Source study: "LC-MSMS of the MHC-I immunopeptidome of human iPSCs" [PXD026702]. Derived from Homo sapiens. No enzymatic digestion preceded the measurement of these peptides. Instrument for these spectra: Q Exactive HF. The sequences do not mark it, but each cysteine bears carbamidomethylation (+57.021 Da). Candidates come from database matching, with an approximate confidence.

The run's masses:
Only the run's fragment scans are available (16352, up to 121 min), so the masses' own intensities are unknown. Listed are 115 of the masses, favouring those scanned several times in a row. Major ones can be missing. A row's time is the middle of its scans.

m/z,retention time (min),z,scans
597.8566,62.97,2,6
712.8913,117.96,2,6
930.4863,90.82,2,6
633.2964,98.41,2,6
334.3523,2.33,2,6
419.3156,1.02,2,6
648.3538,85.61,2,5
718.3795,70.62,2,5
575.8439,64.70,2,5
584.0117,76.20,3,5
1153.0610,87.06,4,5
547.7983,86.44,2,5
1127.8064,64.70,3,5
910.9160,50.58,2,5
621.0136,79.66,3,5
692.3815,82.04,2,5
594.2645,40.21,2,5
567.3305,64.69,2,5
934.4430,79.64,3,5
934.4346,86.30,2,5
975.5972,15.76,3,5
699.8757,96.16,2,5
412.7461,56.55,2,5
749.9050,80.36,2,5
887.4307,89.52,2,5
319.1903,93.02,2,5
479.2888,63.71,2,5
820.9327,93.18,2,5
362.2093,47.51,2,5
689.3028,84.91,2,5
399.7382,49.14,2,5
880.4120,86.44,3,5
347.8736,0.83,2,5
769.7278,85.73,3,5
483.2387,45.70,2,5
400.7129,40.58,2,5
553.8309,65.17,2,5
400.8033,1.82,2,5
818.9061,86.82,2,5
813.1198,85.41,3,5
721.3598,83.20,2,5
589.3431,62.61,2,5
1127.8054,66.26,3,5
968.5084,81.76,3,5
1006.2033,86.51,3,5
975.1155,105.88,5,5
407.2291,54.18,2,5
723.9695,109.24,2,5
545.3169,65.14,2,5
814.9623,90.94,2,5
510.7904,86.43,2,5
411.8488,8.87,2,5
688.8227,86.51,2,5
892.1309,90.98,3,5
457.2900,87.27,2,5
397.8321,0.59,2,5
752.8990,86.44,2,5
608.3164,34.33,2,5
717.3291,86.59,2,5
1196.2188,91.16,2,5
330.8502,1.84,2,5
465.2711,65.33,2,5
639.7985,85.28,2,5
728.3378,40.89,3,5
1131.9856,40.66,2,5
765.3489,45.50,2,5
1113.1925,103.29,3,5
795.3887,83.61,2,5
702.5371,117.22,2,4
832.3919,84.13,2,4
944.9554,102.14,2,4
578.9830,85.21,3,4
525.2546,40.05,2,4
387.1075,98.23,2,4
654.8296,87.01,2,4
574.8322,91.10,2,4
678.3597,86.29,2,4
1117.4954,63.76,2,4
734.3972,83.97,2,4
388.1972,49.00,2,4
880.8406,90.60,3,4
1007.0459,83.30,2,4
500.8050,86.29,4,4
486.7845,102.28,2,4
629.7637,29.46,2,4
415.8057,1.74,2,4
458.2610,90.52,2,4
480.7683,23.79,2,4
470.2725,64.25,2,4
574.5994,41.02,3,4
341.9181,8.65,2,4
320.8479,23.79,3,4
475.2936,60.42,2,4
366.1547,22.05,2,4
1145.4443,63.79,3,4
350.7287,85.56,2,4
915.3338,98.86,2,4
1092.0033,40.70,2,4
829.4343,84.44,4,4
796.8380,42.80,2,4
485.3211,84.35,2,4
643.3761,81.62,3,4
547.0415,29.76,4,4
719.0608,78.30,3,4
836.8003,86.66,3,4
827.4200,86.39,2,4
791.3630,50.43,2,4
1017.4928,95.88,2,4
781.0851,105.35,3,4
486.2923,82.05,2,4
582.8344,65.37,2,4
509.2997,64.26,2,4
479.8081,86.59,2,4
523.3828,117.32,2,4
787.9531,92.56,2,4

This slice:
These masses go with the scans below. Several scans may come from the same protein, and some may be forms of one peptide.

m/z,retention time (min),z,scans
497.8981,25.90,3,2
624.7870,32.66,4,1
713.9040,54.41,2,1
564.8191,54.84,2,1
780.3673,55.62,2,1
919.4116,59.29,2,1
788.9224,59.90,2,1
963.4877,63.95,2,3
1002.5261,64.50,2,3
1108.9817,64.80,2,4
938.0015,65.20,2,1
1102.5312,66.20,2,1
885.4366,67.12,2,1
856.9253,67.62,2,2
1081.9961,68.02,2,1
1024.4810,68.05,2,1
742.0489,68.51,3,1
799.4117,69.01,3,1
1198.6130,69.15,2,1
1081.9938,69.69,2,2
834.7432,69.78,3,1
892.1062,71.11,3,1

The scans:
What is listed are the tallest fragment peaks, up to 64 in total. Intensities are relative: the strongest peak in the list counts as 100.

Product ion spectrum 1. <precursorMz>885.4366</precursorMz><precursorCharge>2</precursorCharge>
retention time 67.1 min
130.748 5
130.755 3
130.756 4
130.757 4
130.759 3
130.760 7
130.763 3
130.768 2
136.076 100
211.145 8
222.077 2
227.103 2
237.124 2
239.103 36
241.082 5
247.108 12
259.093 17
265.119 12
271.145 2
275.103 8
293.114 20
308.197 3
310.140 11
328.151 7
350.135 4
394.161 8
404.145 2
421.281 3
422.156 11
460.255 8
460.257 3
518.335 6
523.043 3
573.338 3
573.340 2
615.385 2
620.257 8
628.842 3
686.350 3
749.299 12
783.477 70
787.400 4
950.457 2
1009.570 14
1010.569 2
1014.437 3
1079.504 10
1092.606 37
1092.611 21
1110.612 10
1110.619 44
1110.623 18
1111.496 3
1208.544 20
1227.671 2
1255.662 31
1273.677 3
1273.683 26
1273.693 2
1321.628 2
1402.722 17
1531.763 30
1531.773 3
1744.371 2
Fragment annotation:
- 239.103: y2 +YG
- 211.145: b2 +IP
- 421.281: b4 +LP
- 518.335: b5 +P
- 615.385: b6 +P
- 783.477: b8 +PA
- 1009.570: b10 +PE
- 1110.619: b11 +T
- 1273.683: b12 +Y
- 1402.722: b13 +E
- 1531.763: b14 +E
- 350.135: y3-H2O
- 1092.611: b11-H2O
- 1255.662: b12-H2O
- 227.103: PE internal
- 237.124: TY-CO internal
- 241.082: EE-H2O internal
- 247.108: TY-H2O internal
- 259.093: EE internal
- 265.119: TY internal
- 275.103: YE-H2O internal
- 293.114: YE internal
- 308.197: PLP internal
- 310.140: PET-H2O internal
- 328.151: PET internal
- 394.161: ETY internal
- 404.145: YEE-H2O internal
- 422.156: YEE internal
- 460.255: PPPPA internal
- 620.257: PETYE internal
- 749.299: PETYEE internal
- 136.076: imm. Y
- 1010.569: b10 13C
Best candidate: IPLPPPPAPETYEEYG [98%]
Protein: KH domain-containing, RNA-binding, signal transduction-associated protein 1 (KHDRBS1, Q07666)

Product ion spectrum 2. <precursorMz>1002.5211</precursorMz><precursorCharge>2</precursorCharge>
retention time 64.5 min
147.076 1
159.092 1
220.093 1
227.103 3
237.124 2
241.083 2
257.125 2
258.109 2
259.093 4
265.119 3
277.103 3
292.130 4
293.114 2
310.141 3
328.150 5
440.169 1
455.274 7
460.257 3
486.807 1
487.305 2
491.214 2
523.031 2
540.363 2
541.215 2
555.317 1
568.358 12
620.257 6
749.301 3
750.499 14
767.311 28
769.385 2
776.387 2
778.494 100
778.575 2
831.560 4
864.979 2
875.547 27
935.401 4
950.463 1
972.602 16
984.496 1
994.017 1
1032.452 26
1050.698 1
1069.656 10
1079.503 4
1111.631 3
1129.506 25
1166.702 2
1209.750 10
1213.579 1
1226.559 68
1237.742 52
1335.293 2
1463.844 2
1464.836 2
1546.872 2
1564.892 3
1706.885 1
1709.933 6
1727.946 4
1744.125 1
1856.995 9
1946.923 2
Fragment annotation:
- 277.103: y2 +EE
- 440.169: y3 +Y
- 541.215: y4 +T
- 767.311: y6 +PE
- 935.401: y8 +PA
- 1032.452: y9 +P
- 1129.506: y10 +P
- 1226.559: y11 +P
- 455.274: b4
- 568.358: b5 +I
- 778.494: b7 +PL
- 875.547: b8 +P
- 972.602: b9 +P
- 486.807: b9(2+)
- 1069.656: b10 +P
- 1166.702: b11 +P
- 1237.742: b12 +A
- 1463.844: b14 +PE
- 1564.892: b15 +T
- 1727.946: b16 +Y
- 1856.995: b17 +E
- 259.093: y2-H2O
- 749.301: y6-H2O
- 1546.872: b15-H2O
- 1709.933: b16-H2O
- 540.363: a5
- 750.499: a7
- 1209.750: a12
- 994.017: parent-NH3(2+)
- 227.103: PE internal
- 237.124: TY-CO internal
- 265.119: TY internal
- 293.114: YE internal
- 310.141: PET-H2O internal
- 328.150: PET internal
- 460.257: PPPPA internal
- 491.214: PETY internal
- 620.257: PETYE internal
- 1464.836: b14 13C
Best candidate: GIQRIPLPPPPAPETYEE [90%]
Protein: KH domain-containing, RNA-binding, signal transduction-associated protein 1 (KHDRBS1, Q07666)

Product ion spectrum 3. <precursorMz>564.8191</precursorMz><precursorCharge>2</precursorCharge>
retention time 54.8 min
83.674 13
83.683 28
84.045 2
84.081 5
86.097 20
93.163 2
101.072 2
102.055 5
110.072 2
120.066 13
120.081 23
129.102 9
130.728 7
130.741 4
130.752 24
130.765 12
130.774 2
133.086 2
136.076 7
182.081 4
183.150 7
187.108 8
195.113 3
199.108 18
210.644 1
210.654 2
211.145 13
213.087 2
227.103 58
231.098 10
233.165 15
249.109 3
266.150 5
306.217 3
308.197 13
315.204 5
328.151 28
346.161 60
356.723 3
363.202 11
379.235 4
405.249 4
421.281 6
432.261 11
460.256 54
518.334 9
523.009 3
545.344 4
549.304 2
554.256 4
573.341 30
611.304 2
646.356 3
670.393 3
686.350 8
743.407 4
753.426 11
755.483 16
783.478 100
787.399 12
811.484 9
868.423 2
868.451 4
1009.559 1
Against scan 1, the neutral mass is about 641.23 Da lighter. Shared peaks include scan 1's b2, b4, b5 and b8.
Fragment annotation:
- 120.066: y1 +T
- 249.109: y2 +E
- 346.161: y3 +P
- 611.304: y6 +PPA
- 211.145: b2 +IP
- 421.281: b4 +LP
- 518.334: b5 +P
- 783.478: b8 +PPA
- 102.055: y1-H2O
- 231.098: y2-H2O
- 328.151: y3-H2O
- 787.399: y8-H2O
- 306.217: b3-H2O
- 183.150: a2
- 755.483: a8
- 266.150: PPA internal
- 308.197: PLP internal
- 363.202: PPPA internal
- 405.249: PLPP internal
- 460.256: PPPPA internal
- 84.045: imm. E-H2O
- 86.097: imm. L/I
Best candidate: IPLPPPPAPET [99%]
Protein: KH domain-containing, RNA-binding, signal transduction-associated protein 1 (KHDRBS1, Q07666)

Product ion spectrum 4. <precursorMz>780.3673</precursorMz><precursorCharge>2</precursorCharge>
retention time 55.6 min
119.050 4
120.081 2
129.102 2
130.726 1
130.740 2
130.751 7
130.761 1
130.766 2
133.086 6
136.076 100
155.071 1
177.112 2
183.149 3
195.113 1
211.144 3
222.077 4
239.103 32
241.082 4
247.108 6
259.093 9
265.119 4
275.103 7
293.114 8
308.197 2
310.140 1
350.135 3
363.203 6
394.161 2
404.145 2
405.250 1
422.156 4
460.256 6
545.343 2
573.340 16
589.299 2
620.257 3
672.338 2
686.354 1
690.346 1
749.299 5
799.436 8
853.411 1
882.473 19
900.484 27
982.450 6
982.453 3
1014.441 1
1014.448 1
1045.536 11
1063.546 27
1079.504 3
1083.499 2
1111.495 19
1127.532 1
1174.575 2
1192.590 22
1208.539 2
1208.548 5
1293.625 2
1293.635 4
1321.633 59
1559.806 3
Against scan 1, the neutral mass is about 210.14 Da lighter. Shared peaks include that scan's b2 and y2. Shifted by that mass: scan 1's b5 to 308.197 (b3 here), b6 to 405.250 (b4 here), b8 to 573.340 (b6 here), b10 to 799.436 (b8 here), b11 to 900.484 (b9 here).
Fragment annotation:
- 239.103: y2 +YG
- 211.144: b2 +LP
- 308.197: b3 +P
- 405.250: b4 +P
- 573.340: b6 +PA
- 799.436: b8 +PE
- 900.484: b9 +T
- 1063.546: b10 +Y
- 1192.590: b11 +E
- 1321.633: b12 +E
- 350.135: y3-H2O
- 882.473: b9-H2O
- 1045.536: b10-H2O
- 1174.575: b11-H2O
- 183.149: a2
- 545.343: a6
- 1293.635: a12
- 195.113: PP internal
- 241.082: EE-H2O internal
- 247.108: TY-H2O internal
- 259.093: EE internal
- 265.119: TY internal
- 275.103: YE-H2O internal
- 293.114: YE internal
- 363.203: PPPA internal
- 394.161: ETY internal
- 404.145: YEE-H2O internal
- 422.156: YEE internal
- 460.256: PPPPA internal
- 589.299: PPPAPE internal
- 620.257: PETYE internal
- 749.299: PETYEE internal
- 136.076: imm. Y
Best candidate: LPPPPAPETYEEYG [95%]
Protein: KH domain-containing, RNA-binding, signal transduction-associated protein 1 (KHDRBS1, Q07666)

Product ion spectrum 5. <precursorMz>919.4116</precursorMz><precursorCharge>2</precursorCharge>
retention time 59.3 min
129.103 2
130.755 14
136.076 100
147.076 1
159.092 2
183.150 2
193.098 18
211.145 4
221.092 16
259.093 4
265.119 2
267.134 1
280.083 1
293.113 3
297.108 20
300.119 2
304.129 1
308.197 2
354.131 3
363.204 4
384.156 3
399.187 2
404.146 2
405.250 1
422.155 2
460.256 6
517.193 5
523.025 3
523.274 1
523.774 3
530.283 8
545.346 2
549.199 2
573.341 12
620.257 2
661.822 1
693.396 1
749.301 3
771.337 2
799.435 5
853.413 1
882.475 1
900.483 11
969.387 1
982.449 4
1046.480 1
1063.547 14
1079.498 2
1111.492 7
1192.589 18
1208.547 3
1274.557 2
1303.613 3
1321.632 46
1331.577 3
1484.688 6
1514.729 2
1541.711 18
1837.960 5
Against scan 4, this peptide measures about 278.09 Da heavier. The peaks in common include scan 4's b3, b4, b6, b8, b9, b10, b11 and b12. Shifted by that mass: scan 4's y2 to 517.193 (y4 here).
Fragment annotation:
- 297.108: y2 +YD
- 354.131: y3 +G
- 517.193: y4 +Y
- 211.145: b2 +LP
- 308.197: b3 +P
- 405.250: b4 +P
- 573.341: b6 +PA
- 799.435: b8 +PE
- 900.483: b9 +T
- 1063.547: b10 +Y
- 1192.589: b11 +E
- 1321.632: b12 +E
- 1484.688: b13 +Y
- 1541.711: b14 +G
- 882.475: b9-H2O
- 1303.613: b12-H2O
- 183.150: a2
- 545.346: a6
- 193.098: YG-CO internal
- 221.092: YG internal
- 259.093: EE internal
- 265.119: TY internal
- 293.113: YE internal
- 363.204: PPPA internal
- 384.156: YGY internal
- 399.187: APET internal
- 404.146: YEE-H2O internal
- 422.155: YEE internal
- 460.256: PPPPA internal
- 620.257: PETYE internal
- 749.301: PETYEE internal
- 136.076: imm. Y
Best candidate: LPPPPAPETYEEYGYD [98%]
Protein: KH domain-containing, RNA-binding, signal transduction-associated protein 1 (KHDRBS1, Q07666)

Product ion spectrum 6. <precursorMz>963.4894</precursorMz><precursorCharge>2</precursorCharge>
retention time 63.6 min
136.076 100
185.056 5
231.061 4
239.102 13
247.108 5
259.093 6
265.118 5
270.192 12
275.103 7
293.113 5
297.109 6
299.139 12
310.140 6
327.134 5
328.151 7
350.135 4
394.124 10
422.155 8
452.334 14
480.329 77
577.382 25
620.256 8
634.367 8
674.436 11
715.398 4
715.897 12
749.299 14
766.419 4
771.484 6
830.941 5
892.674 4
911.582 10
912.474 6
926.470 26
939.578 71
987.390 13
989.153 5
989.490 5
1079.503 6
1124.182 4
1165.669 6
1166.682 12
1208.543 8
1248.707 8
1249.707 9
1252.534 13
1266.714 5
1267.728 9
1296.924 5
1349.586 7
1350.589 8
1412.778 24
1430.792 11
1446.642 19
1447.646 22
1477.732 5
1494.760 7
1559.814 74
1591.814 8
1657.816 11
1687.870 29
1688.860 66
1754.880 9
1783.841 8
Relative to scan 1, the neutral mass is about 156.11 Da heavier. Shared peaks include scan 1's y2. Shifted by that mass: that scan's b4 to 577.382 (b5 here), b5 to 674.436 (b6 here), b6 to 771.484 (b7 here), b8 to 939.578 (b9 here), b10 to 1165.669 (b11 here).
Fragment annotation:
- 239.102: y2 +YG
- 987.390: y8
- 1252.534: y11 +PPA
- 1349.586: y12 +P
- 1446.642: y13 +P
- 270.192: b2 +RI
- 480.329: b4 +PL
- 577.382: b5 +P
- 674.436: b6 +P
- 771.484: b7 +P
- 939.578: b9 +PA
- 1165.669: b11 +PE
- 1266.714: b12 +T
- 715.398: b13(2+) +Y
- 1687.870: b15 +EE
- 350.135: y3-H2O
- 1248.707: b12-H2O
- 1249.707: b12-NH3
- 452.334: a4
- 911.582: a9
- 247.108: TY-H2O internal
- 259.093: EE internal
- 265.118: TY internal
- 275.103: YE-H2O internal
- 293.113: YE internal
- 310.140: PET-H2O internal
- 328.151: PET internal
- 422.155: YEE internal
- 620.256: PETYE internal
- 749.299: PETYEE internal
- 136.076: imm. Y
- 1350.589: y12 13C
- 1447.646: y13 13C
Best candidate: RIPLPPPPAPETYEEYG [99%]
Protein: KH domain-containing, RNA-binding, signal transduction-associated protein 1 (KHDRBS1, Q07666)

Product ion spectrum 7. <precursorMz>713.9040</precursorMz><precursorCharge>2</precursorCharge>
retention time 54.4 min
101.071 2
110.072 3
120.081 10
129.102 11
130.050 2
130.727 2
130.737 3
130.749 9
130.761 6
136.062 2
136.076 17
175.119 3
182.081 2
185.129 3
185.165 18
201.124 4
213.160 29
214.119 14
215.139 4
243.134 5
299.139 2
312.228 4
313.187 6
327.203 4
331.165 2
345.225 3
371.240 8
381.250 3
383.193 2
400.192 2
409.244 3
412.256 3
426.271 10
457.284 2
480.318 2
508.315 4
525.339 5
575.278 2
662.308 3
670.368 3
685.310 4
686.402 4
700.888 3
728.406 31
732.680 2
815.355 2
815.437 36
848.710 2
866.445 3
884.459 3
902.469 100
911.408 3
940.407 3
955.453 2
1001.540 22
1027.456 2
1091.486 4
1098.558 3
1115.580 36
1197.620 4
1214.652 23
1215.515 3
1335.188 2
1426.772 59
Fragment annotation:
- 175.119: y1 +R
- 345.225: y3 +GL
- 728.406: y7
- 815.437: y8 +S
- 902.469: y9 +S
- 1001.540: y10 +V
- 1115.580: y11 +N
- 1214.652: y12 +V
- 213.160: b2 +LV
- 312.228: b3 +V
- 426.271: b4 +N
- 525.339: b5 +V
- 884.459: y9-H2O
- 1098.558: y11-NH3
- 1197.620: y12-NH3
- 409.244: b4-NH3
- 508.315: b5-NH3
- 185.165: a2
- 214.119: VN internal
- 313.187: VVN internal
- 412.256: VVNV internal
Best candidate: LVVNVSSPNTAGLR [99%]
Protein: Dihydroorotate dehydrogenase (quinone), mitochondrial (DHODH, Q02127)

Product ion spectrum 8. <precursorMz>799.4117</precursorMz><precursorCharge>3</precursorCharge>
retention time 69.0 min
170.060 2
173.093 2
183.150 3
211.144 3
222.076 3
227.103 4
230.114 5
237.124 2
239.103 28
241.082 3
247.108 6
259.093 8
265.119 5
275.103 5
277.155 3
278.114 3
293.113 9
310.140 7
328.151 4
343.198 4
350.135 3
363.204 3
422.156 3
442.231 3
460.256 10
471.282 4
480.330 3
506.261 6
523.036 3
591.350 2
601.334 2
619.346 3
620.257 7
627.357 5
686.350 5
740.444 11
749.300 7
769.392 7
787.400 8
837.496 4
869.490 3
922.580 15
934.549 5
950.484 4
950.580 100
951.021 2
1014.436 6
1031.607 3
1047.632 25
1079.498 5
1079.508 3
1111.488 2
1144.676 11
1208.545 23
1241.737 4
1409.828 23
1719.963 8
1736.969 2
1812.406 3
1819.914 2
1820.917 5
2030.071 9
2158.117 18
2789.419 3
Relative to scan 6, this peptide measures about 470.25 Da heavier. The peaks in common include scan 6's y2. Shifted by that mass: that scan's b2 to 740.444 (b7 here), b4 to 950.580 (b9 here), b5 to 1047.632 (b10 here), b6 to 1144.676 (b11 here), b7 to 1241.737 (b12 here).
Fragment annotation:
- 239.103: y2 +YG
- 173.093: b2 +TA
- 230.114: b3 +G
- 343.198: b4 +I
- 627.357: b6 +QR
- 740.444: b7 +I
- 837.496: b8 +P
- 950.580: b9 +L
- 1047.632: b10 +P
- 1144.676: b11 +P
- 1241.737: b12 +P
- 1409.828: b14 +PA
- 1736.969: b17 +PET
- 2158.117: b20 +YEE
- 350.135: y3-H2O
- 922.580: a9
- 183.150: IP-CO internal
- 211.144: IP internal
- 227.103: PE internal
- 237.124: TY-CO internal
- 241.082: EE-H2O internal
- 247.108: TY-H2O internal
- 259.093: EE internal
- 265.119: TY internal
- 275.103: YE-H2O internal
- 293.113: YE internal
- 310.140: PET-H2O internal
- 328.151: PET internal
- 363.204: PPPA internal
- 422.156: YEE internal
- 460.256: PPPPA internal
- 480.330: RIPL internal
- 620.257: PETYE internal
- 749.300: PETYEE internal
Best candidate: TAGIQRIPLPPPPAPETYEEYG [99%]
Protein: KH domain-containing, RNA-binding, signal transduction-associated protein 1 (KHDRBS1, Q07666)

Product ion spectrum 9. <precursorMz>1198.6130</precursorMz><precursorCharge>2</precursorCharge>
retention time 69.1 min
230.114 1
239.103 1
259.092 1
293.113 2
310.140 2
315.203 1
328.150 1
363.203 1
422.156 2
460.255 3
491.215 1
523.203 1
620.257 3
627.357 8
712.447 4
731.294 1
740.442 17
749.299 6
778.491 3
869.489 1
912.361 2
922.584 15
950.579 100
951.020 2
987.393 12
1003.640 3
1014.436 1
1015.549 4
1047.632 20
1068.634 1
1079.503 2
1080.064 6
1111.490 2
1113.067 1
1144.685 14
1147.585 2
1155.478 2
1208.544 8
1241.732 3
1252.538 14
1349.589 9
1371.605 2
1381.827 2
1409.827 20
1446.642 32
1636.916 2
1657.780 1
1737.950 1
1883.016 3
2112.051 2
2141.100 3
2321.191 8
Same neutral mass as scan 8, at another charge and at about the same time. Shared peaks include scan 8's b6, b7, b9, b10, b11, b12, b14 and y2.
Fragment annotation:
- 239.103: y2 +YG
- 987.393: y8
- 1155.478: y10 +PA
- 1252.538: y11 +P
- 1349.589: y12 +P
- 1446.642: y13 +P
- 230.114: b3 +TAG
- 627.357: b6 +IQR
- 740.442: b7 +I
- 950.579: b9 +PL
- 1047.632: b10 +P
- 1144.685: b11 +P
- 1241.732: b12 +P
- 1409.827: b14 +PA
- 2321.191: b21
- 1883.016: b18-NH3
- 2141.100: b20-NH3
- 712.447: a7
- 922.584: a9
- 1381.827: a14
- 259.092: EE internal
- 293.113: YE internal
- 310.140: PET-H2O internal
- 328.150: PET internal
- 363.203: PPPA internal
- 422.156: YEE internal
- 460.255: PPPPA internal
- 491.215: PETY internal
- 523.203: ETYE internal
- 620.257: PETYE internal
- 749.299: PETYEE internal
Best candidate: TAGIQRIPLPPPPAPETYEEYG [90%]
Protein: KH domain-containing, RNA-binding, signal transduction-associated protein 1 (KHDRBS1, Q07666)

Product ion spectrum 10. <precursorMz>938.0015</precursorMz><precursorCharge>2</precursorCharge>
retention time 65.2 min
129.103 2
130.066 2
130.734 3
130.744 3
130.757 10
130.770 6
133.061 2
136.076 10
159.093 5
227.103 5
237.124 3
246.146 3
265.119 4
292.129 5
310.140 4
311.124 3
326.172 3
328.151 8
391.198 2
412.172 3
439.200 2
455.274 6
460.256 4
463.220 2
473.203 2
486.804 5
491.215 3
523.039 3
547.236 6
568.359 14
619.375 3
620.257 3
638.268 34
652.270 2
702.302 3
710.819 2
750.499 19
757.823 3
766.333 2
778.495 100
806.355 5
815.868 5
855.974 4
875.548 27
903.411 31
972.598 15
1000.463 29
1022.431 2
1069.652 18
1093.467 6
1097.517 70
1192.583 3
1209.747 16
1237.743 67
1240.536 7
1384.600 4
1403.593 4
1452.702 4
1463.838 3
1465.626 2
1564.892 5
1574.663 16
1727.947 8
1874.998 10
Relative to scan 2, this peptide measures about 129.04 Da lighter. The peaks in common include scan 2's b8, b9, b9(2+), b10, b12, b14, b15 and b16. Shifted by that mass: scan 2's y3 to 311.124 (y2 here), y4 to 412.172 (y3 here), y6 to 638.268 (y5 here), y8 to 806.355 (y7 here), y9 to 903.411 (y8 here).
Fragment annotation:
- 311.124: y2 +YE
- 412.172: y3 +T
- 638.268: y5 +PE
- 806.355: y7 +PA
- 903.411: y8 +P
- 1000.463: y9 +P
- 1097.517: y10 +P
- 455.274: b4
- 568.359: b5 +I
- 778.495: b7 +PL
- 875.548: b8 +P
- 972.598: b9 +P
- 486.804: b9(2+)
- 1069.652: b10 +P
- 1237.743: b12 +PA
- 619.375: b12(2+)
- 1463.838: b14 +PE
- 1564.892: b15 +T
- 1727.947: b16 +Y
- 620.257: y5-H2O
- 1192.583: y11-H2O
- 855.974: b16-NH3(2+)
- 750.499: a7
- 1209.747: a12
- 1874.998: parent
- 227.103: PE internal
- 237.124: TY-CO internal
- 265.119: TY internal
- 310.140: PET-H2O internal
- 328.151: PET internal
- 460.256: PPPPA internal
- 491.215: PETY internal
- 136.076: imm. Y
Best candidate: GIQRIPLPPPPAPETYE [99%]
Protein: KH domain-containing, RNA-binding, signal transduction-associated protein 1 (KHDRBS1, Q07666)
Apparently also in the isolation window: AQHDEAQQNAFYQVLN [z=2] - y1 133.061, y2 246.146, b6 652.270, b9 1022.431, b10 1093.467, b11 1240.536, b12 1403.593

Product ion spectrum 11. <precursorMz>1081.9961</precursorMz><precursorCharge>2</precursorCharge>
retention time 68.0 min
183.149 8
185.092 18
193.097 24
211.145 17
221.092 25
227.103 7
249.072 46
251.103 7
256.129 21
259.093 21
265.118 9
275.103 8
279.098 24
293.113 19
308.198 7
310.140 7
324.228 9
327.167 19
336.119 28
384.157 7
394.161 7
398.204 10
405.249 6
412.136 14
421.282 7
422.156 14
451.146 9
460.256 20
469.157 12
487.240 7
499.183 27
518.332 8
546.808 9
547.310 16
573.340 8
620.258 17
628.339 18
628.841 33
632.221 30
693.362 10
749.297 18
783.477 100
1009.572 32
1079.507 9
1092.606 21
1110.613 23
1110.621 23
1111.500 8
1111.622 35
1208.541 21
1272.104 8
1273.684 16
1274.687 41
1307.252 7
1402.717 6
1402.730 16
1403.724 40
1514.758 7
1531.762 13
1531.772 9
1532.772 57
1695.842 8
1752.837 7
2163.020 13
Against scan 1, this peptide measures about 393.12 Da heavier. Shared peaks include scan 1's b4, b5, b8, b10, b11, b12, b13 and b14. Moved by the same mass: scan 1's y2 to 632.221 (y5 here).
Fragment annotation:
- 249.072: y2 +DD
- 412.136: y3 +Y
- 469.157: y4 +G
- 632.221: y5 +Y
- 211.145: b2 +IP
- 324.228: b3 +L
- 421.282: b4 +P
- 518.332: b5 +P
- 783.477: b8 +PPA
- 1009.572: b10 +PE
- 1110.621: b11 +T
- 1273.684: b12 +Y
- 1402.730: b13 +E
- 1531.772: b14 +E
- 451.146: y4-H2O
- 1092.606: b11-H2O
- 183.149: a2
- 308.198: PLP internal
- 336.119: GYD internal
- 384.157: YGY internal
- 394.161: ETY internal
- 405.249: PLPP internal
- 422.156: YEE internal
- 460.256: PPPPA internal
- 499.183: YGYD internal
- 620.258: PETYE internal
- 749.297: PETYEE internal
Best candidate: IPLPPPPAPETYEEYGYDD [99%]
Protein: KH domain-containing, RNA-binding, signal transduction-associated protein 1 (KHDRBS1, Q07666)

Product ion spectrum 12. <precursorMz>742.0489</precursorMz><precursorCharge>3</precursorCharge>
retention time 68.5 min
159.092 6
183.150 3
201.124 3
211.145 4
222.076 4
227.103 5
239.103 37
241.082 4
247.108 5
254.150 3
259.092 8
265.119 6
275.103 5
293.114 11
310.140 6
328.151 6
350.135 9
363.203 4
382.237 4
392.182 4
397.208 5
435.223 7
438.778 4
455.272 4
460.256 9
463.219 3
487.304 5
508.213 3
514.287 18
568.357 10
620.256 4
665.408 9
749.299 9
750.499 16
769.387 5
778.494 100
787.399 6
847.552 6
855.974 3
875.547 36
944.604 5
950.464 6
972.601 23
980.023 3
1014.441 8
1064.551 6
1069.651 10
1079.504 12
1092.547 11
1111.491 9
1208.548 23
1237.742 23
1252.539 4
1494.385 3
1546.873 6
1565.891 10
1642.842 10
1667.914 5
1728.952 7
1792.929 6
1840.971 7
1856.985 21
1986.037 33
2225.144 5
Relative to scan 9, this peptide measures about 172.09 Da lighter. The peaks in common include scan 9's y2 and y11. Moved by the same mass: that scan's b6 to 455.272 (b4 here), b7 to 568.357 (b5 here), b9 to 778.494 (b7 here), b10 to 875.547 (b8 here), b11 to 972.601 (b9 here).
Fragment annotation:
- 239.103: y2 +YG
- 1252.539: y11
- 455.272: b4
- 568.357: b5 +I
- 665.408: b6 +P
- 778.494: b7 +L
- 875.547: b8 +P
- 972.601: b9 +P
- 1069.651: b10 +P
- 1237.742: b12 +PA
- 1856.985: b17
- 1986.037: b18 +E
- 350.135: y3-H2O
- 1546.873: b15-H2O
- 750.499: a7
- 847.552: a8
- 944.604: a9
- 183.150: IP-CO internal
- 211.145: IP internal
- 227.103: PE internal
- 241.082: EE-H2O internal
- 247.108: TY-H2O internal
- 259.092: EE internal
- 265.119: TY internal
- 275.103: YE-H2O internal
- 293.114: YE internal
- 310.140: PET-H2O internal
- 328.151: PET internal
- 363.203: PPPA internal
- 460.256: PPPPA internal
- 620.256: PETYE internal
- 749.299: PETYEE internal
Best candidate: GIQRIPLPPPPAPETYEEYG [99%]
Protein: KH domain-containing, RNA-binding, signal transduction-associated protein 1 (KHDRBS1, Q07666)

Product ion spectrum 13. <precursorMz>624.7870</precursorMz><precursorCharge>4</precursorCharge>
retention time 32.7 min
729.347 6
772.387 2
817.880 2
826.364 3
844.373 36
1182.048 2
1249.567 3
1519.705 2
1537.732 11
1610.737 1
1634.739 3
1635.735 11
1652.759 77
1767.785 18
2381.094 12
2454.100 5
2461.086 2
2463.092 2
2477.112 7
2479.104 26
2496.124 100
Fragment annotation:
- 1652.759: y16
- 1767.785: y17 +D
- 729.347: b5
- 844.373: b6 +D
- 1182.048: b21(2+)
- 1634.739: y16-H2O
- 1635.735: y16-NH3
- 817.880: y16-H2O(2+)
- 826.364: b6-H2O
- 2496.124: parent
Best candidate: (+42.01)-MQRRDDPAARMSRSSGRSGSMD [60%]
Protein: KH domain-containing, RNA-binding, signal transduction-associated protein 1 (KHDRBS1, Q07666), if the peptide is right

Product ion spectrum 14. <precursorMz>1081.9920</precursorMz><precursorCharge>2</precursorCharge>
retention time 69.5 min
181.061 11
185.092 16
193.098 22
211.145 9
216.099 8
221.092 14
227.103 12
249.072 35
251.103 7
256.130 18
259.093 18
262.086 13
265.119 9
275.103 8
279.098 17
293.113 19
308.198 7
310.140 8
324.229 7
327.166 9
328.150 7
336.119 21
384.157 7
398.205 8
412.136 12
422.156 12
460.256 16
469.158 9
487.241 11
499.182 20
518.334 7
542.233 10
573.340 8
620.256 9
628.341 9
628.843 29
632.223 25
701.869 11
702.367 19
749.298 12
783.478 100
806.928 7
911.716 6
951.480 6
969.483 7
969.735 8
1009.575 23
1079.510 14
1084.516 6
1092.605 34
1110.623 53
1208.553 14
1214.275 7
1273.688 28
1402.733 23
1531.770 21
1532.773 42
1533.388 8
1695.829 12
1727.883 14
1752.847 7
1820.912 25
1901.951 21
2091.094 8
Same precursor as scan 11. Shared peaks include scan 11's b11, b12, b13, b14, y2, y3, y4 and y5.
Fragment annotation:
- 249.072: y2 +DD
- 412.136: y3 +Y
- 469.158: y4 +G
- 632.223: y5 +Y
- 211.145: b2 +IP
- 324.229: b3 +L
- 518.334: b5 +PP
- 783.478: b8 +PPA
- 1009.575: b10 +PE
- 1110.623: b11 +T
- 1273.688: b12 +Y
- 1402.733: b13 +E
- 1531.770: b14 +E
- 1092.605: b11-H2O
- 308.198: PLP internal
- 310.140: PET-H2O internal
- 328.150: PET internal
- 336.119: GYD internal
- 384.157: YGY internal
- 422.156: YEE internal
- 460.256: PPPPA internal
- 499.182: YGYD internal
- 620.256: PETYE internal
- 749.298: PETYEE internal
Best candidate: IPLPPPPAPETYEEYGYDD [99%]
Protein: KH domain-containing, RNA-binding, signal transduction-associated protein 1 (KHDRBS1, Q07666)

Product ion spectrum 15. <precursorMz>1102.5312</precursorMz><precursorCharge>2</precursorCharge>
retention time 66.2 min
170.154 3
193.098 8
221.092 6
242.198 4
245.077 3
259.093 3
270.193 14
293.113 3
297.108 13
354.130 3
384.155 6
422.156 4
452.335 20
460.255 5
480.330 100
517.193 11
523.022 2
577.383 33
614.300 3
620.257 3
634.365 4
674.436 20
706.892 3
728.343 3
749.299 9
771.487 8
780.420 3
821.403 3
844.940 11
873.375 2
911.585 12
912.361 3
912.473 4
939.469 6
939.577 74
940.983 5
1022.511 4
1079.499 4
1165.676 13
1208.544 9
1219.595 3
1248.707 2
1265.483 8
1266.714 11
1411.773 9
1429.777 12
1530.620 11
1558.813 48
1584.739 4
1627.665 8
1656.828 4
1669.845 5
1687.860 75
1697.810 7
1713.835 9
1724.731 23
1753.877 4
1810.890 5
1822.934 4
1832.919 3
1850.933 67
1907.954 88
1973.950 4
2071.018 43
Against scan 6, this peptide measures about 278.08 Da heavier. Shared peaks include that scan's b4, b5, b6, b7, b9, b11, b12 and b15. Moved by the same mass: scan 6's y2 to 517.193 (y4 here), y8 to 1265.483 (y10 here), y11 to 1530.620 (y13 here), y13 to 1724.731 (y15 here).
Fragment annotation:
- 297.108: y2 +YD
- 354.130: y3 +G
- 517.193: y4 +Y
- 1265.483: y10
- 1530.620: y13 +PPA
- 1724.731: y15 +PP
- 270.193: b2 +RI
- 480.330: b4 +PL
- 577.383: b5 +P
- 674.436: b6 +P
- 771.487: b7 +P
- 939.577: b9 +PA
- 1165.676: b11 +PE
- 1266.714: b12 +T
- 1429.777: b13 +Y
- 1558.813: b14 +E
- 1687.860: b15 +E
- 1850.933: b16 +Y
- 1907.954: b17 +G
- 2071.018: b18 +Y
- 1248.707: b12-H2O
- 1411.773: b13-H2O
- 1669.845: b15-H2O
- 1832.919: b16-H2O
- 242.198: a2
- 452.335: a4
- 911.585: a9
- 1822.934: a16
- 193.098: YG-CO internal
- 221.092: YG internal
- 259.093: EE internal
- 293.113: YE internal
- 384.155: YGY internal
- 422.156: YEE internal
- 460.255: PPPPA internal
- 620.257: PETYE internal
- 749.299: PETYEE internal
Best candidate: RIPLPPPPAPETYEEYGYD [99%]
Protein: KH domain-containing, RNA-binding, signal transduction-associated protein 1 (KHDRBS1, Q07666)

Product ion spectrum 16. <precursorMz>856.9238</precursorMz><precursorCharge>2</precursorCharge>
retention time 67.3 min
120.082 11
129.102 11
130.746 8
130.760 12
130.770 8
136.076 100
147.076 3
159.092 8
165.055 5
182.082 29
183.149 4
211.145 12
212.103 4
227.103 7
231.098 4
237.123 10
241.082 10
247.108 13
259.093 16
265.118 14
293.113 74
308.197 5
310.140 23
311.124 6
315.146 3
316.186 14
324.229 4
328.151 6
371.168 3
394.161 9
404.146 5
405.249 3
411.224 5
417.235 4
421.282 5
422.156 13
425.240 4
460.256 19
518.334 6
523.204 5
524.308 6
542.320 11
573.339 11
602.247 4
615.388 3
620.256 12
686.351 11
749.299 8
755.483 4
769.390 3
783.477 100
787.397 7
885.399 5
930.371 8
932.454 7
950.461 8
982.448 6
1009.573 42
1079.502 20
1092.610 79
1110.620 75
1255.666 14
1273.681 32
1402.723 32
Relative to scan 1, this peptide measures about 57.03 Da lighter. The peaks in common include scan 1's b4, b5, b6, b8, b10, b11, b12 and b13. Shifted by that mass: that scan's y2 to 182.082 (y1 here).
Fragment annotation:
- 182.082: y1 +Y
- 311.124: y2 +E
- 930.371: y7
- 211.145: b2 +IP
- 324.229: b3 +L
- 421.282: b4 +P
- 518.334: b5 +P
- 615.388: b6 +P
- 783.477: b8 +PA
- 1009.573: b10 +PE
- 1110.620: b11 +T
- 1273.681: b12 +Y
- 1402.723: b13 +E
- 293.113: y2-H2O
- 422.156: y3-H2O
- 1092.610: b11-H2O
- 1255.666: b12-H2O
- 183.149: a2
- 755.483: a8
- 227.103: PE internal
- 231.098: ET internal
- 237.123: TY-CO internal
- 241.082: EE-H2O internal
- 247.108: TY-H2O internal
- 259.093: EE internal
- 265.118: TY internal
- 308.197: PLP internal
- 310.140: PET-H2O internal
- 328.151: PET internal
- 394.161: ETY internal
- 405.249: PLPP internal
- 460.256: PPPPA internal
- 523.204: ETYE internal
- 620.256: PETYE internal
- 749.299: PETYEE internal
- 136.076: imm. Y
Best candidate: IPLPPPPAPETYEEY [95%]
Protein: KH domain-containing, RNA-binding, signal transduction-associated protein 1 (KHDRBS1, Q07666)

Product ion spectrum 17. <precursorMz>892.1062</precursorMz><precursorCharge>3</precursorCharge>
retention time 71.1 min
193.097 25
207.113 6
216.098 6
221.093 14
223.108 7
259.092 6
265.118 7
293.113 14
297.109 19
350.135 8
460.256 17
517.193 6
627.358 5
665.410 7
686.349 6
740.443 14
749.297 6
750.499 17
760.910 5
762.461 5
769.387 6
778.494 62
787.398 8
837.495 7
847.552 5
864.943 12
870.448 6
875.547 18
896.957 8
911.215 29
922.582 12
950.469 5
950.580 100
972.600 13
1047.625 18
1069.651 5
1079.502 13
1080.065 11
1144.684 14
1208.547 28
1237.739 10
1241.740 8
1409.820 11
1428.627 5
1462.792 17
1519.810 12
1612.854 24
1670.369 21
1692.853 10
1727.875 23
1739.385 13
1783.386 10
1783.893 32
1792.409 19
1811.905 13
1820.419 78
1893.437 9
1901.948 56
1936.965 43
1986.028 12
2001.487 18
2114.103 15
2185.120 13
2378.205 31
Compared with scan 8, this peptide measures about 278.08 Da heavier. Shared peaks include that scan's b6, b7, b8, b9, b10, b11, b12 and b14. Moved by the same mass: that scan's y2 to 517.193 (y4 here).
Fragment annotation:
- 297.109: y2 +YD
- 517.193: y4 +YG
- 627.358: b6
- 740.443: b7 +I
- 837.495: b8 +P
- 950.580: b9 +L
- 1047.625: b10 +P
- 1144.684: b11 +P
- 1241.740: b12 +P
- 1409.820: b14 +PA
- 2378.205: b22
- 922.582: a9
- 350.135: EYG internal
- 460.256: PPPPA internal
- 749.297: PETYEE internal
Best candidate: TAGIQRIPLPPPPAPETYEEYGYD [90%]
Protein: KH domain-containing, RNA-binding, signal transduction-associated protein 1 (KHDRBS1, Q07666)

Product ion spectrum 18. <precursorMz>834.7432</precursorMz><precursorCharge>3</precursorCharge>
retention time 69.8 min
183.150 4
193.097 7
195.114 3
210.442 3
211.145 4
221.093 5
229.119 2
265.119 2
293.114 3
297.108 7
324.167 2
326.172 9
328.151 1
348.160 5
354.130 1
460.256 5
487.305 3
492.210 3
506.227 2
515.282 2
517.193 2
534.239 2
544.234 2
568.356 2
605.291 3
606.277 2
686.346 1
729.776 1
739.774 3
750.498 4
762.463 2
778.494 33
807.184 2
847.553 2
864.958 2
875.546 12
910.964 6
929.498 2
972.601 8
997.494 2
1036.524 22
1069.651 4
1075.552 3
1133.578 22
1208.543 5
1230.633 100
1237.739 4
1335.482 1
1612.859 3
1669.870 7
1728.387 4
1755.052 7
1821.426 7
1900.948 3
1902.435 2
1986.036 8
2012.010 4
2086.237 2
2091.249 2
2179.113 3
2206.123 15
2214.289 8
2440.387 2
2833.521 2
Compared with scan 17, this peptide measures about 172.09 Da lighter. Recurring here: that scan's y2 and y4. Moved by the same mass: that scan's b7 to 568.356 (b5 here), b9 to 778.494 (b7 here), b10 to 875.546 (b8 here), b11 to 972.601 (b9 here), b12 to 1069.651 (b10 here).
Fragment annotation:
- 297.108: y2 +YD
- 354.130: y3 +G
- 517.193: y4 +Y
- 568.356: b5
- 778.494: b7 +PL
- 875.546: b8 +P
- 972.601: b9 +P
- 1069.651: b10 +P
- 1237.739: b12 +PA
- 1986.036: b18
- 2206.123: b20 +YG
- 750.498: a7
- 847.553: a8
- 328.151: PET internal
- 460.256: PPPPA internal
Best candidate: GIQRIPLPPPPAPETYEEYGYD [90%]
Protein: KH domain-containing, RNA-binding, signal transduction-associated protein 1 (KHDRBS1, Q07666)

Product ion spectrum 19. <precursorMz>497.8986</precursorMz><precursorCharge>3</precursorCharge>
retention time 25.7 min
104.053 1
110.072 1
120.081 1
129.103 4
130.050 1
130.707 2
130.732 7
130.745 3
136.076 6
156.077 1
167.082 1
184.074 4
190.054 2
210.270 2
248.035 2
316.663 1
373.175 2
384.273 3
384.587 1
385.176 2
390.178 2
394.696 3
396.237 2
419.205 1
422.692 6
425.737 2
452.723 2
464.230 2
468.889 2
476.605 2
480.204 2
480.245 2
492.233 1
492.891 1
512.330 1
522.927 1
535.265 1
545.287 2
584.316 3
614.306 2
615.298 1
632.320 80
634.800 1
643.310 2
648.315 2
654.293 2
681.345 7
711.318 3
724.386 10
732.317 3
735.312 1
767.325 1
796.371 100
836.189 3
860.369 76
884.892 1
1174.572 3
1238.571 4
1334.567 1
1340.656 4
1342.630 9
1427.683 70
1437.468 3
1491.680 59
Fragment annotation:
- 464.230: y4
- 535.265: y5 +A
- 632.320: y6 +P
- 316.663: y6(2+)
- 1174.572: y10
- 190.054: b1 +(+42.01)-M(+15.99)
- 373.175: b5(2+)
- 860.369: b6 +D
- 614.306: y6-H2O
- 615.298: y6-NH3
- 643.310: y11-NH3(2+)
- 681.345: b5-CH4SO
- 796.371: b6-CH4SO
- 1238.571: b10-NH3
- 1491.680: parent
- 396.237: PAAR internal
- 104.053: imm. M
Best candidate: (+42.01)-M(+15.99)QRRDDPAARMS [99%]
Protein: KH domain-containing, RNA-binding, signal transduction-associated protein 1 (KHDRBS1, Q07666)

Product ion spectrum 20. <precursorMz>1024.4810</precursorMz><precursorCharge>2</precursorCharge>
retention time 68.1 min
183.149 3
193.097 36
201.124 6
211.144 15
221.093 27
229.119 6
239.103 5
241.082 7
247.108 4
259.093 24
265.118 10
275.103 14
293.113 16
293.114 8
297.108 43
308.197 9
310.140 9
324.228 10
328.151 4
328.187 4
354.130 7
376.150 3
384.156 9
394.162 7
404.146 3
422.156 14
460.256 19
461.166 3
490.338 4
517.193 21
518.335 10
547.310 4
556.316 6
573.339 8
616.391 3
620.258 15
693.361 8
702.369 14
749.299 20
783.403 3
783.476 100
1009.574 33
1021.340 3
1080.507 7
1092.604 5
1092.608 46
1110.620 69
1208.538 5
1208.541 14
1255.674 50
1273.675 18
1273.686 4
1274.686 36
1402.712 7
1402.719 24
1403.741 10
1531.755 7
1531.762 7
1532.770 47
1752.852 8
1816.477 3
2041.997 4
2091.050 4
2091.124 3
Relative to scan 14, this peptide measures about 115.02 Da lighter. The peaks in common include that scan's b3, b5, b8, b10, b11, b12, b13 and b14. Moved by the same mass: that scan's y3 to 297.108 (y2 here), y4 to 354.130 (y3 here), y5 to 517.193 (y4 here).
Fragment annotation:
- 297.108: y2 +YD
- 354.130: y3 +G
- 517.193: y4 +Y
- 211.144: b2 +IP
- 324.228: b3 +L
- 518.335: b5 +PP
- 783.476: b8 +PPA
- 1009.574: b10 +PE
- 1110.620: b11 +T
- 1273.686: b12 +Y
- 1402.719: b13 +E
- 1531.762: b14 +E
- 1092.608: b11-H2O
- 1255.674: b12-H2O
- 183.149: a2
- 490.338: a5
- 193.097: YG-CO internal
- 221.093: YG internal
- 241.082: EE-H2O internal
- 247.108: TY-H2O internal
- 259.093: EE internal
- 265.118: TY internal
- 275.103: YE-H2O internal
- 293.113: YE internal
- 308.197: PLP internal
- 310.140: PET-H2O internal
- 328.151: PET internal
- 376.150: ETY-H2O internal
- 384.156: YGY internal
- 394.162: ETY internal
- 404.146: YEE-H2O internal
- 422.156: YEE internal
- 460.256: PPPPA internal
- 620.258: PETYE internal
- 749.299: PETYEE internal
Best candidate: IPLPPPPAPETYEEYGYD [99%]
Protein: KH domain-containing, RNA-binding, signal transduction-associated protein 1 (KHDRBS1, Q07666)

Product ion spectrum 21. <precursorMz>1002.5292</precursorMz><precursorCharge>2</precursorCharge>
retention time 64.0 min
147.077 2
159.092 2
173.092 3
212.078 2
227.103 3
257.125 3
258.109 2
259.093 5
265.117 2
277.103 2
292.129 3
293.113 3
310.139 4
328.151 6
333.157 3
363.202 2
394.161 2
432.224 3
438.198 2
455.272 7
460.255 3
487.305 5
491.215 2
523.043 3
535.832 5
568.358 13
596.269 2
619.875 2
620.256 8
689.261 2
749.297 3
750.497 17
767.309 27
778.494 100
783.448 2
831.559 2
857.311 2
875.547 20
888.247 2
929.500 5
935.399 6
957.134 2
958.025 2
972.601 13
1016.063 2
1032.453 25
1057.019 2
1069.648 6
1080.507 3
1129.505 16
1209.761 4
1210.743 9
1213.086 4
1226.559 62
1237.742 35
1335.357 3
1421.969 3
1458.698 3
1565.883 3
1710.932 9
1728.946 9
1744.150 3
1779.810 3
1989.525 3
The same precursor as scan 2. Recurring here: that scan's b10, b12, y2, y6, y8, y9, y10 and y11.
Fragment annotation:
- 277.103: y2 +EE
- 767.309: y6
- 935.399: y8 +PA
- 1032.453: y9 +P
- 1129.505: y10 +P
- 1226.559: y11 +P
- 455.272: b4
- 568.358: b5 +I
- 778.494: b7 +PL
- 875.547: b8 +P
- 972.601: b9 +P
- 1069.648: b10 +P
- 1237.742: b12 +PA
- 259.093: y2-H2O
- 749.297: y6-H2O
- 1710.932: b16-NH3
- 750.497: a7
- 227.103: PE internal
- 265.117: TY internal
- 293.113: YE internal
- 310.139: PET-H2O internal
- 328.151: PET internal
- 363.202: PPPA internal
- 394.161: ETY internal
- 460.255: PPPPA internal
- 491.215: PETY internal
- 620.256: PETYE internal
Best candidate: GIQRIPLPPPPAPETYEE [90%]
Protein: KH domain-containing, RNA-binding, signal transduction-associated protein 1 (KHDRBS1, Q07666)

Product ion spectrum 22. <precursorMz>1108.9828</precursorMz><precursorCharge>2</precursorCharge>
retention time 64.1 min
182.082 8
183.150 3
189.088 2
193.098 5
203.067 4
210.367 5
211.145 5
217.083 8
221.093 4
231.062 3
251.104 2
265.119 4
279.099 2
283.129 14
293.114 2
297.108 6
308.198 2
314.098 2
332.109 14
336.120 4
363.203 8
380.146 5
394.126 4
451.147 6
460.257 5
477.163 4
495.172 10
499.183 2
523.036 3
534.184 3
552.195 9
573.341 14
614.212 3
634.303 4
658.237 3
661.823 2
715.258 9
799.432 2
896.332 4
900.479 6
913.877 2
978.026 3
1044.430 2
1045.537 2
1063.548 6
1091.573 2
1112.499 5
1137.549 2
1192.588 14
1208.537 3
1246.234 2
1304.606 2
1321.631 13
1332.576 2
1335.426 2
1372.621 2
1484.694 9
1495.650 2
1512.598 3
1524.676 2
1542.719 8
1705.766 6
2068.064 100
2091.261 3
Relative to scan 5, this peptide measures about 379.14 Da heavier. Recurring here: that scan's b3, b6, b8, b9, b10, b11, b12 and b13. Moved by the same mass: scan 5's y4 to 896.332 (y7 here).
Fragment annotation:
- 182.082: y1 +Y
- 283.129: y2 +T
- 896.332: y7
- 211.145: b2 +LP
- 308.198: b3 +P
- 573.341: b6 +PPA
- 799.432: b8 +PE
- 900.479: b9 +T
- 1063.548: b10 +Y
- 1192.588: b11 +E
- 1321.631: b12 +E
- 1484.694: b13 +Y
- 265.119: y2-H2O
- 380.146: y3-H2O
- 495.172: y4-H2O
- 658.237: y5-H2O
- 715.258: y6-H2O
- 1045.537: b10-H2O
- 183.150: a2
- 314.098: DDT-H2O internal
- 332.109: DDT internal
- 336.120: GYD internal
- 363.203: PPPA internal
- 394.126: YDD internal
- 451.147: GYDD internal
- 460.257: PPPPA internal
- 499.183: YGYD internal
Best candidate: LPPPPAPETYEEYGYDDTY [99%]
Protein: KH domain-containing, RNA-binding, signal transduction-associated protein 1 (KHDRBS1, Q07666)

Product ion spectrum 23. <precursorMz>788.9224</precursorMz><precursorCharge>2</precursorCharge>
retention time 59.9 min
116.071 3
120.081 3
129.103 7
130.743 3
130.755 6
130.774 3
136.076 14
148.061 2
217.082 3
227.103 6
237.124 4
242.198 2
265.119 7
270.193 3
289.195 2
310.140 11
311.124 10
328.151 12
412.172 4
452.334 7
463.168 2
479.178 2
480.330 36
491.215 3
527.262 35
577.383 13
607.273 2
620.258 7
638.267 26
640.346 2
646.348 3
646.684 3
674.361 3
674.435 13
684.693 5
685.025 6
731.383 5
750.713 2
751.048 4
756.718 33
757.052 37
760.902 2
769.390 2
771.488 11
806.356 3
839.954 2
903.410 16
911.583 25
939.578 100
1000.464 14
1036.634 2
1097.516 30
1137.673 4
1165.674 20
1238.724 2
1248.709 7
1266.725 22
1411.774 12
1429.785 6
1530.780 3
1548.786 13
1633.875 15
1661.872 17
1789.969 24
Compared with scan 10, this peptide measures about 298.16 Da lighter. The peaks in common include scan 10's y2, y3, y5, y7, y8, y9 and y10. Shifted by that mass: that scan's b5 to 270.193 (b2 here), b7 to 480.330 (b4 here), b8 to 577.383 (b5 here), b9 to 674.435 (b6 here), b10 to 771.488 (b7 here).
Fragment annotation:
- 148.061: y1 +E
- 311.124: y2 +Y
- 412.172: y3 +T
- 638.267: y5 +PE
- 806.356: y7 +PA
- 903.410: y8 +P
- 1000.464: y9 +P
- 1097.516: y10 +P
- 270.193: b2 +RI
- 480.330: b4 +PL
- 577.383: b5 +P
- 674.435: b6 +P
- 771.488: b7 +P
- 939.578: b9 +PA
- 1036.634: b10 +P
- 1165.674: b11 +E
- 1266.725: b12 +T
- 1429.785: b13 +Y
- 620.258: y5-H2O
- 1248.709: b12-H2O
- 1411.774: b13-H2O
- 242.198: a2
- 452.334: a4
- 911.583: a9
- 1137.673: a11
- 1238.724: a12
- 227.103: PE internal
- 237.124: TY-CO internal
- 265.119: TY internal
- 310.140: PET-H2O internal
- 328.151: PET internal
- 491.215: PETY internal
- 136.076: imm. Y
Best candidate: RIPLPPPPAPETYE [99%]
Protein: KH domain-containing, RNA-binding, signal transduction-associated protein 1 (KHDRBS1, Q07666)

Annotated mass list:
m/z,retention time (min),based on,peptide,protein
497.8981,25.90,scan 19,(+42.01)-M(+15.99)QRRDDPAARMS,KHDRBS1
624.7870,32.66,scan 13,(+42.01)-MQRRDDPAARMSRSSGRSGSMD (uncertain),"KHDRBS1, if the peptide is right"
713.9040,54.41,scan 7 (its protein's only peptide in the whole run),LVVNVSSPNTAGLR,DHODH (rests on one peptide)
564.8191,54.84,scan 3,IPLPPPPAPET,KHDRBS1
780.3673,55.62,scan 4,LPPPPAPETYEEYG,KHDRBS1
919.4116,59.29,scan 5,LPPPPAPETYEEYGYD,KHDRBS1
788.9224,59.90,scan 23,RIPLPPPPAPETYE,KHDRBS1
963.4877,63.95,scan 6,RIPLPPPPAPETYEEYG,KHDRBS1
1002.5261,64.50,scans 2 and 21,GIQRIPLPPPPAPETYEE,KHDRBS1
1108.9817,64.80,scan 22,LPPPPAPETYEEYGYDDTY,KHDRBS1
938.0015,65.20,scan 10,GIQRIPLPPPPAPETYE,KHDRBS1
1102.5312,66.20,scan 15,RIPLPPPPAPETYEEYGYD,KHDRBS1
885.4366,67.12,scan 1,IPLPPPPAPETYEEYG,KHDRBS1
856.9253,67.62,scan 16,IPLPPPPAPETYEEY,KHDRBS1
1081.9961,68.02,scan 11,IPLPPPPAPETYEEYGYDD,KHDRBS1
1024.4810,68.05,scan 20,IPLPPPPAPETYEEYGYD,KHDRBS1
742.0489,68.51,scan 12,GIQRIPLPPPPAPETYEEYG,KHDRBS1
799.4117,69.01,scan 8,TAGIQRIPLPPPPAPETYEEYG,KHDRBS1
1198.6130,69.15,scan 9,TAGIQRIPLPPPPAPETYEEYG,KHDRBS1
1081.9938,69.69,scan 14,IPLPPPPAPETYEEYGYDD,KHDRBS1
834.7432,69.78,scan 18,GIQRIPLPPPPAPETYEEYGYD,KHDRBS1
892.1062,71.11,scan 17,TAGIQRIPLPPPPAPETYEEYGYD,KHDRBS1

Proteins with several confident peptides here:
- Scans 1, 2, 3, 4, 5, 6, 8, 9, 10, 11, 12, 14, 15, 16, 17, 18, 19, 20, 21, 22 and 23: 18 peptides of KH domain-containing, RNA-binding, signal transduction-associated protein 1 (KHDRBS1, Q07666). These scans cover residues 1-12 and 349-375 of its 443 residues. Scan 13 may belong here too.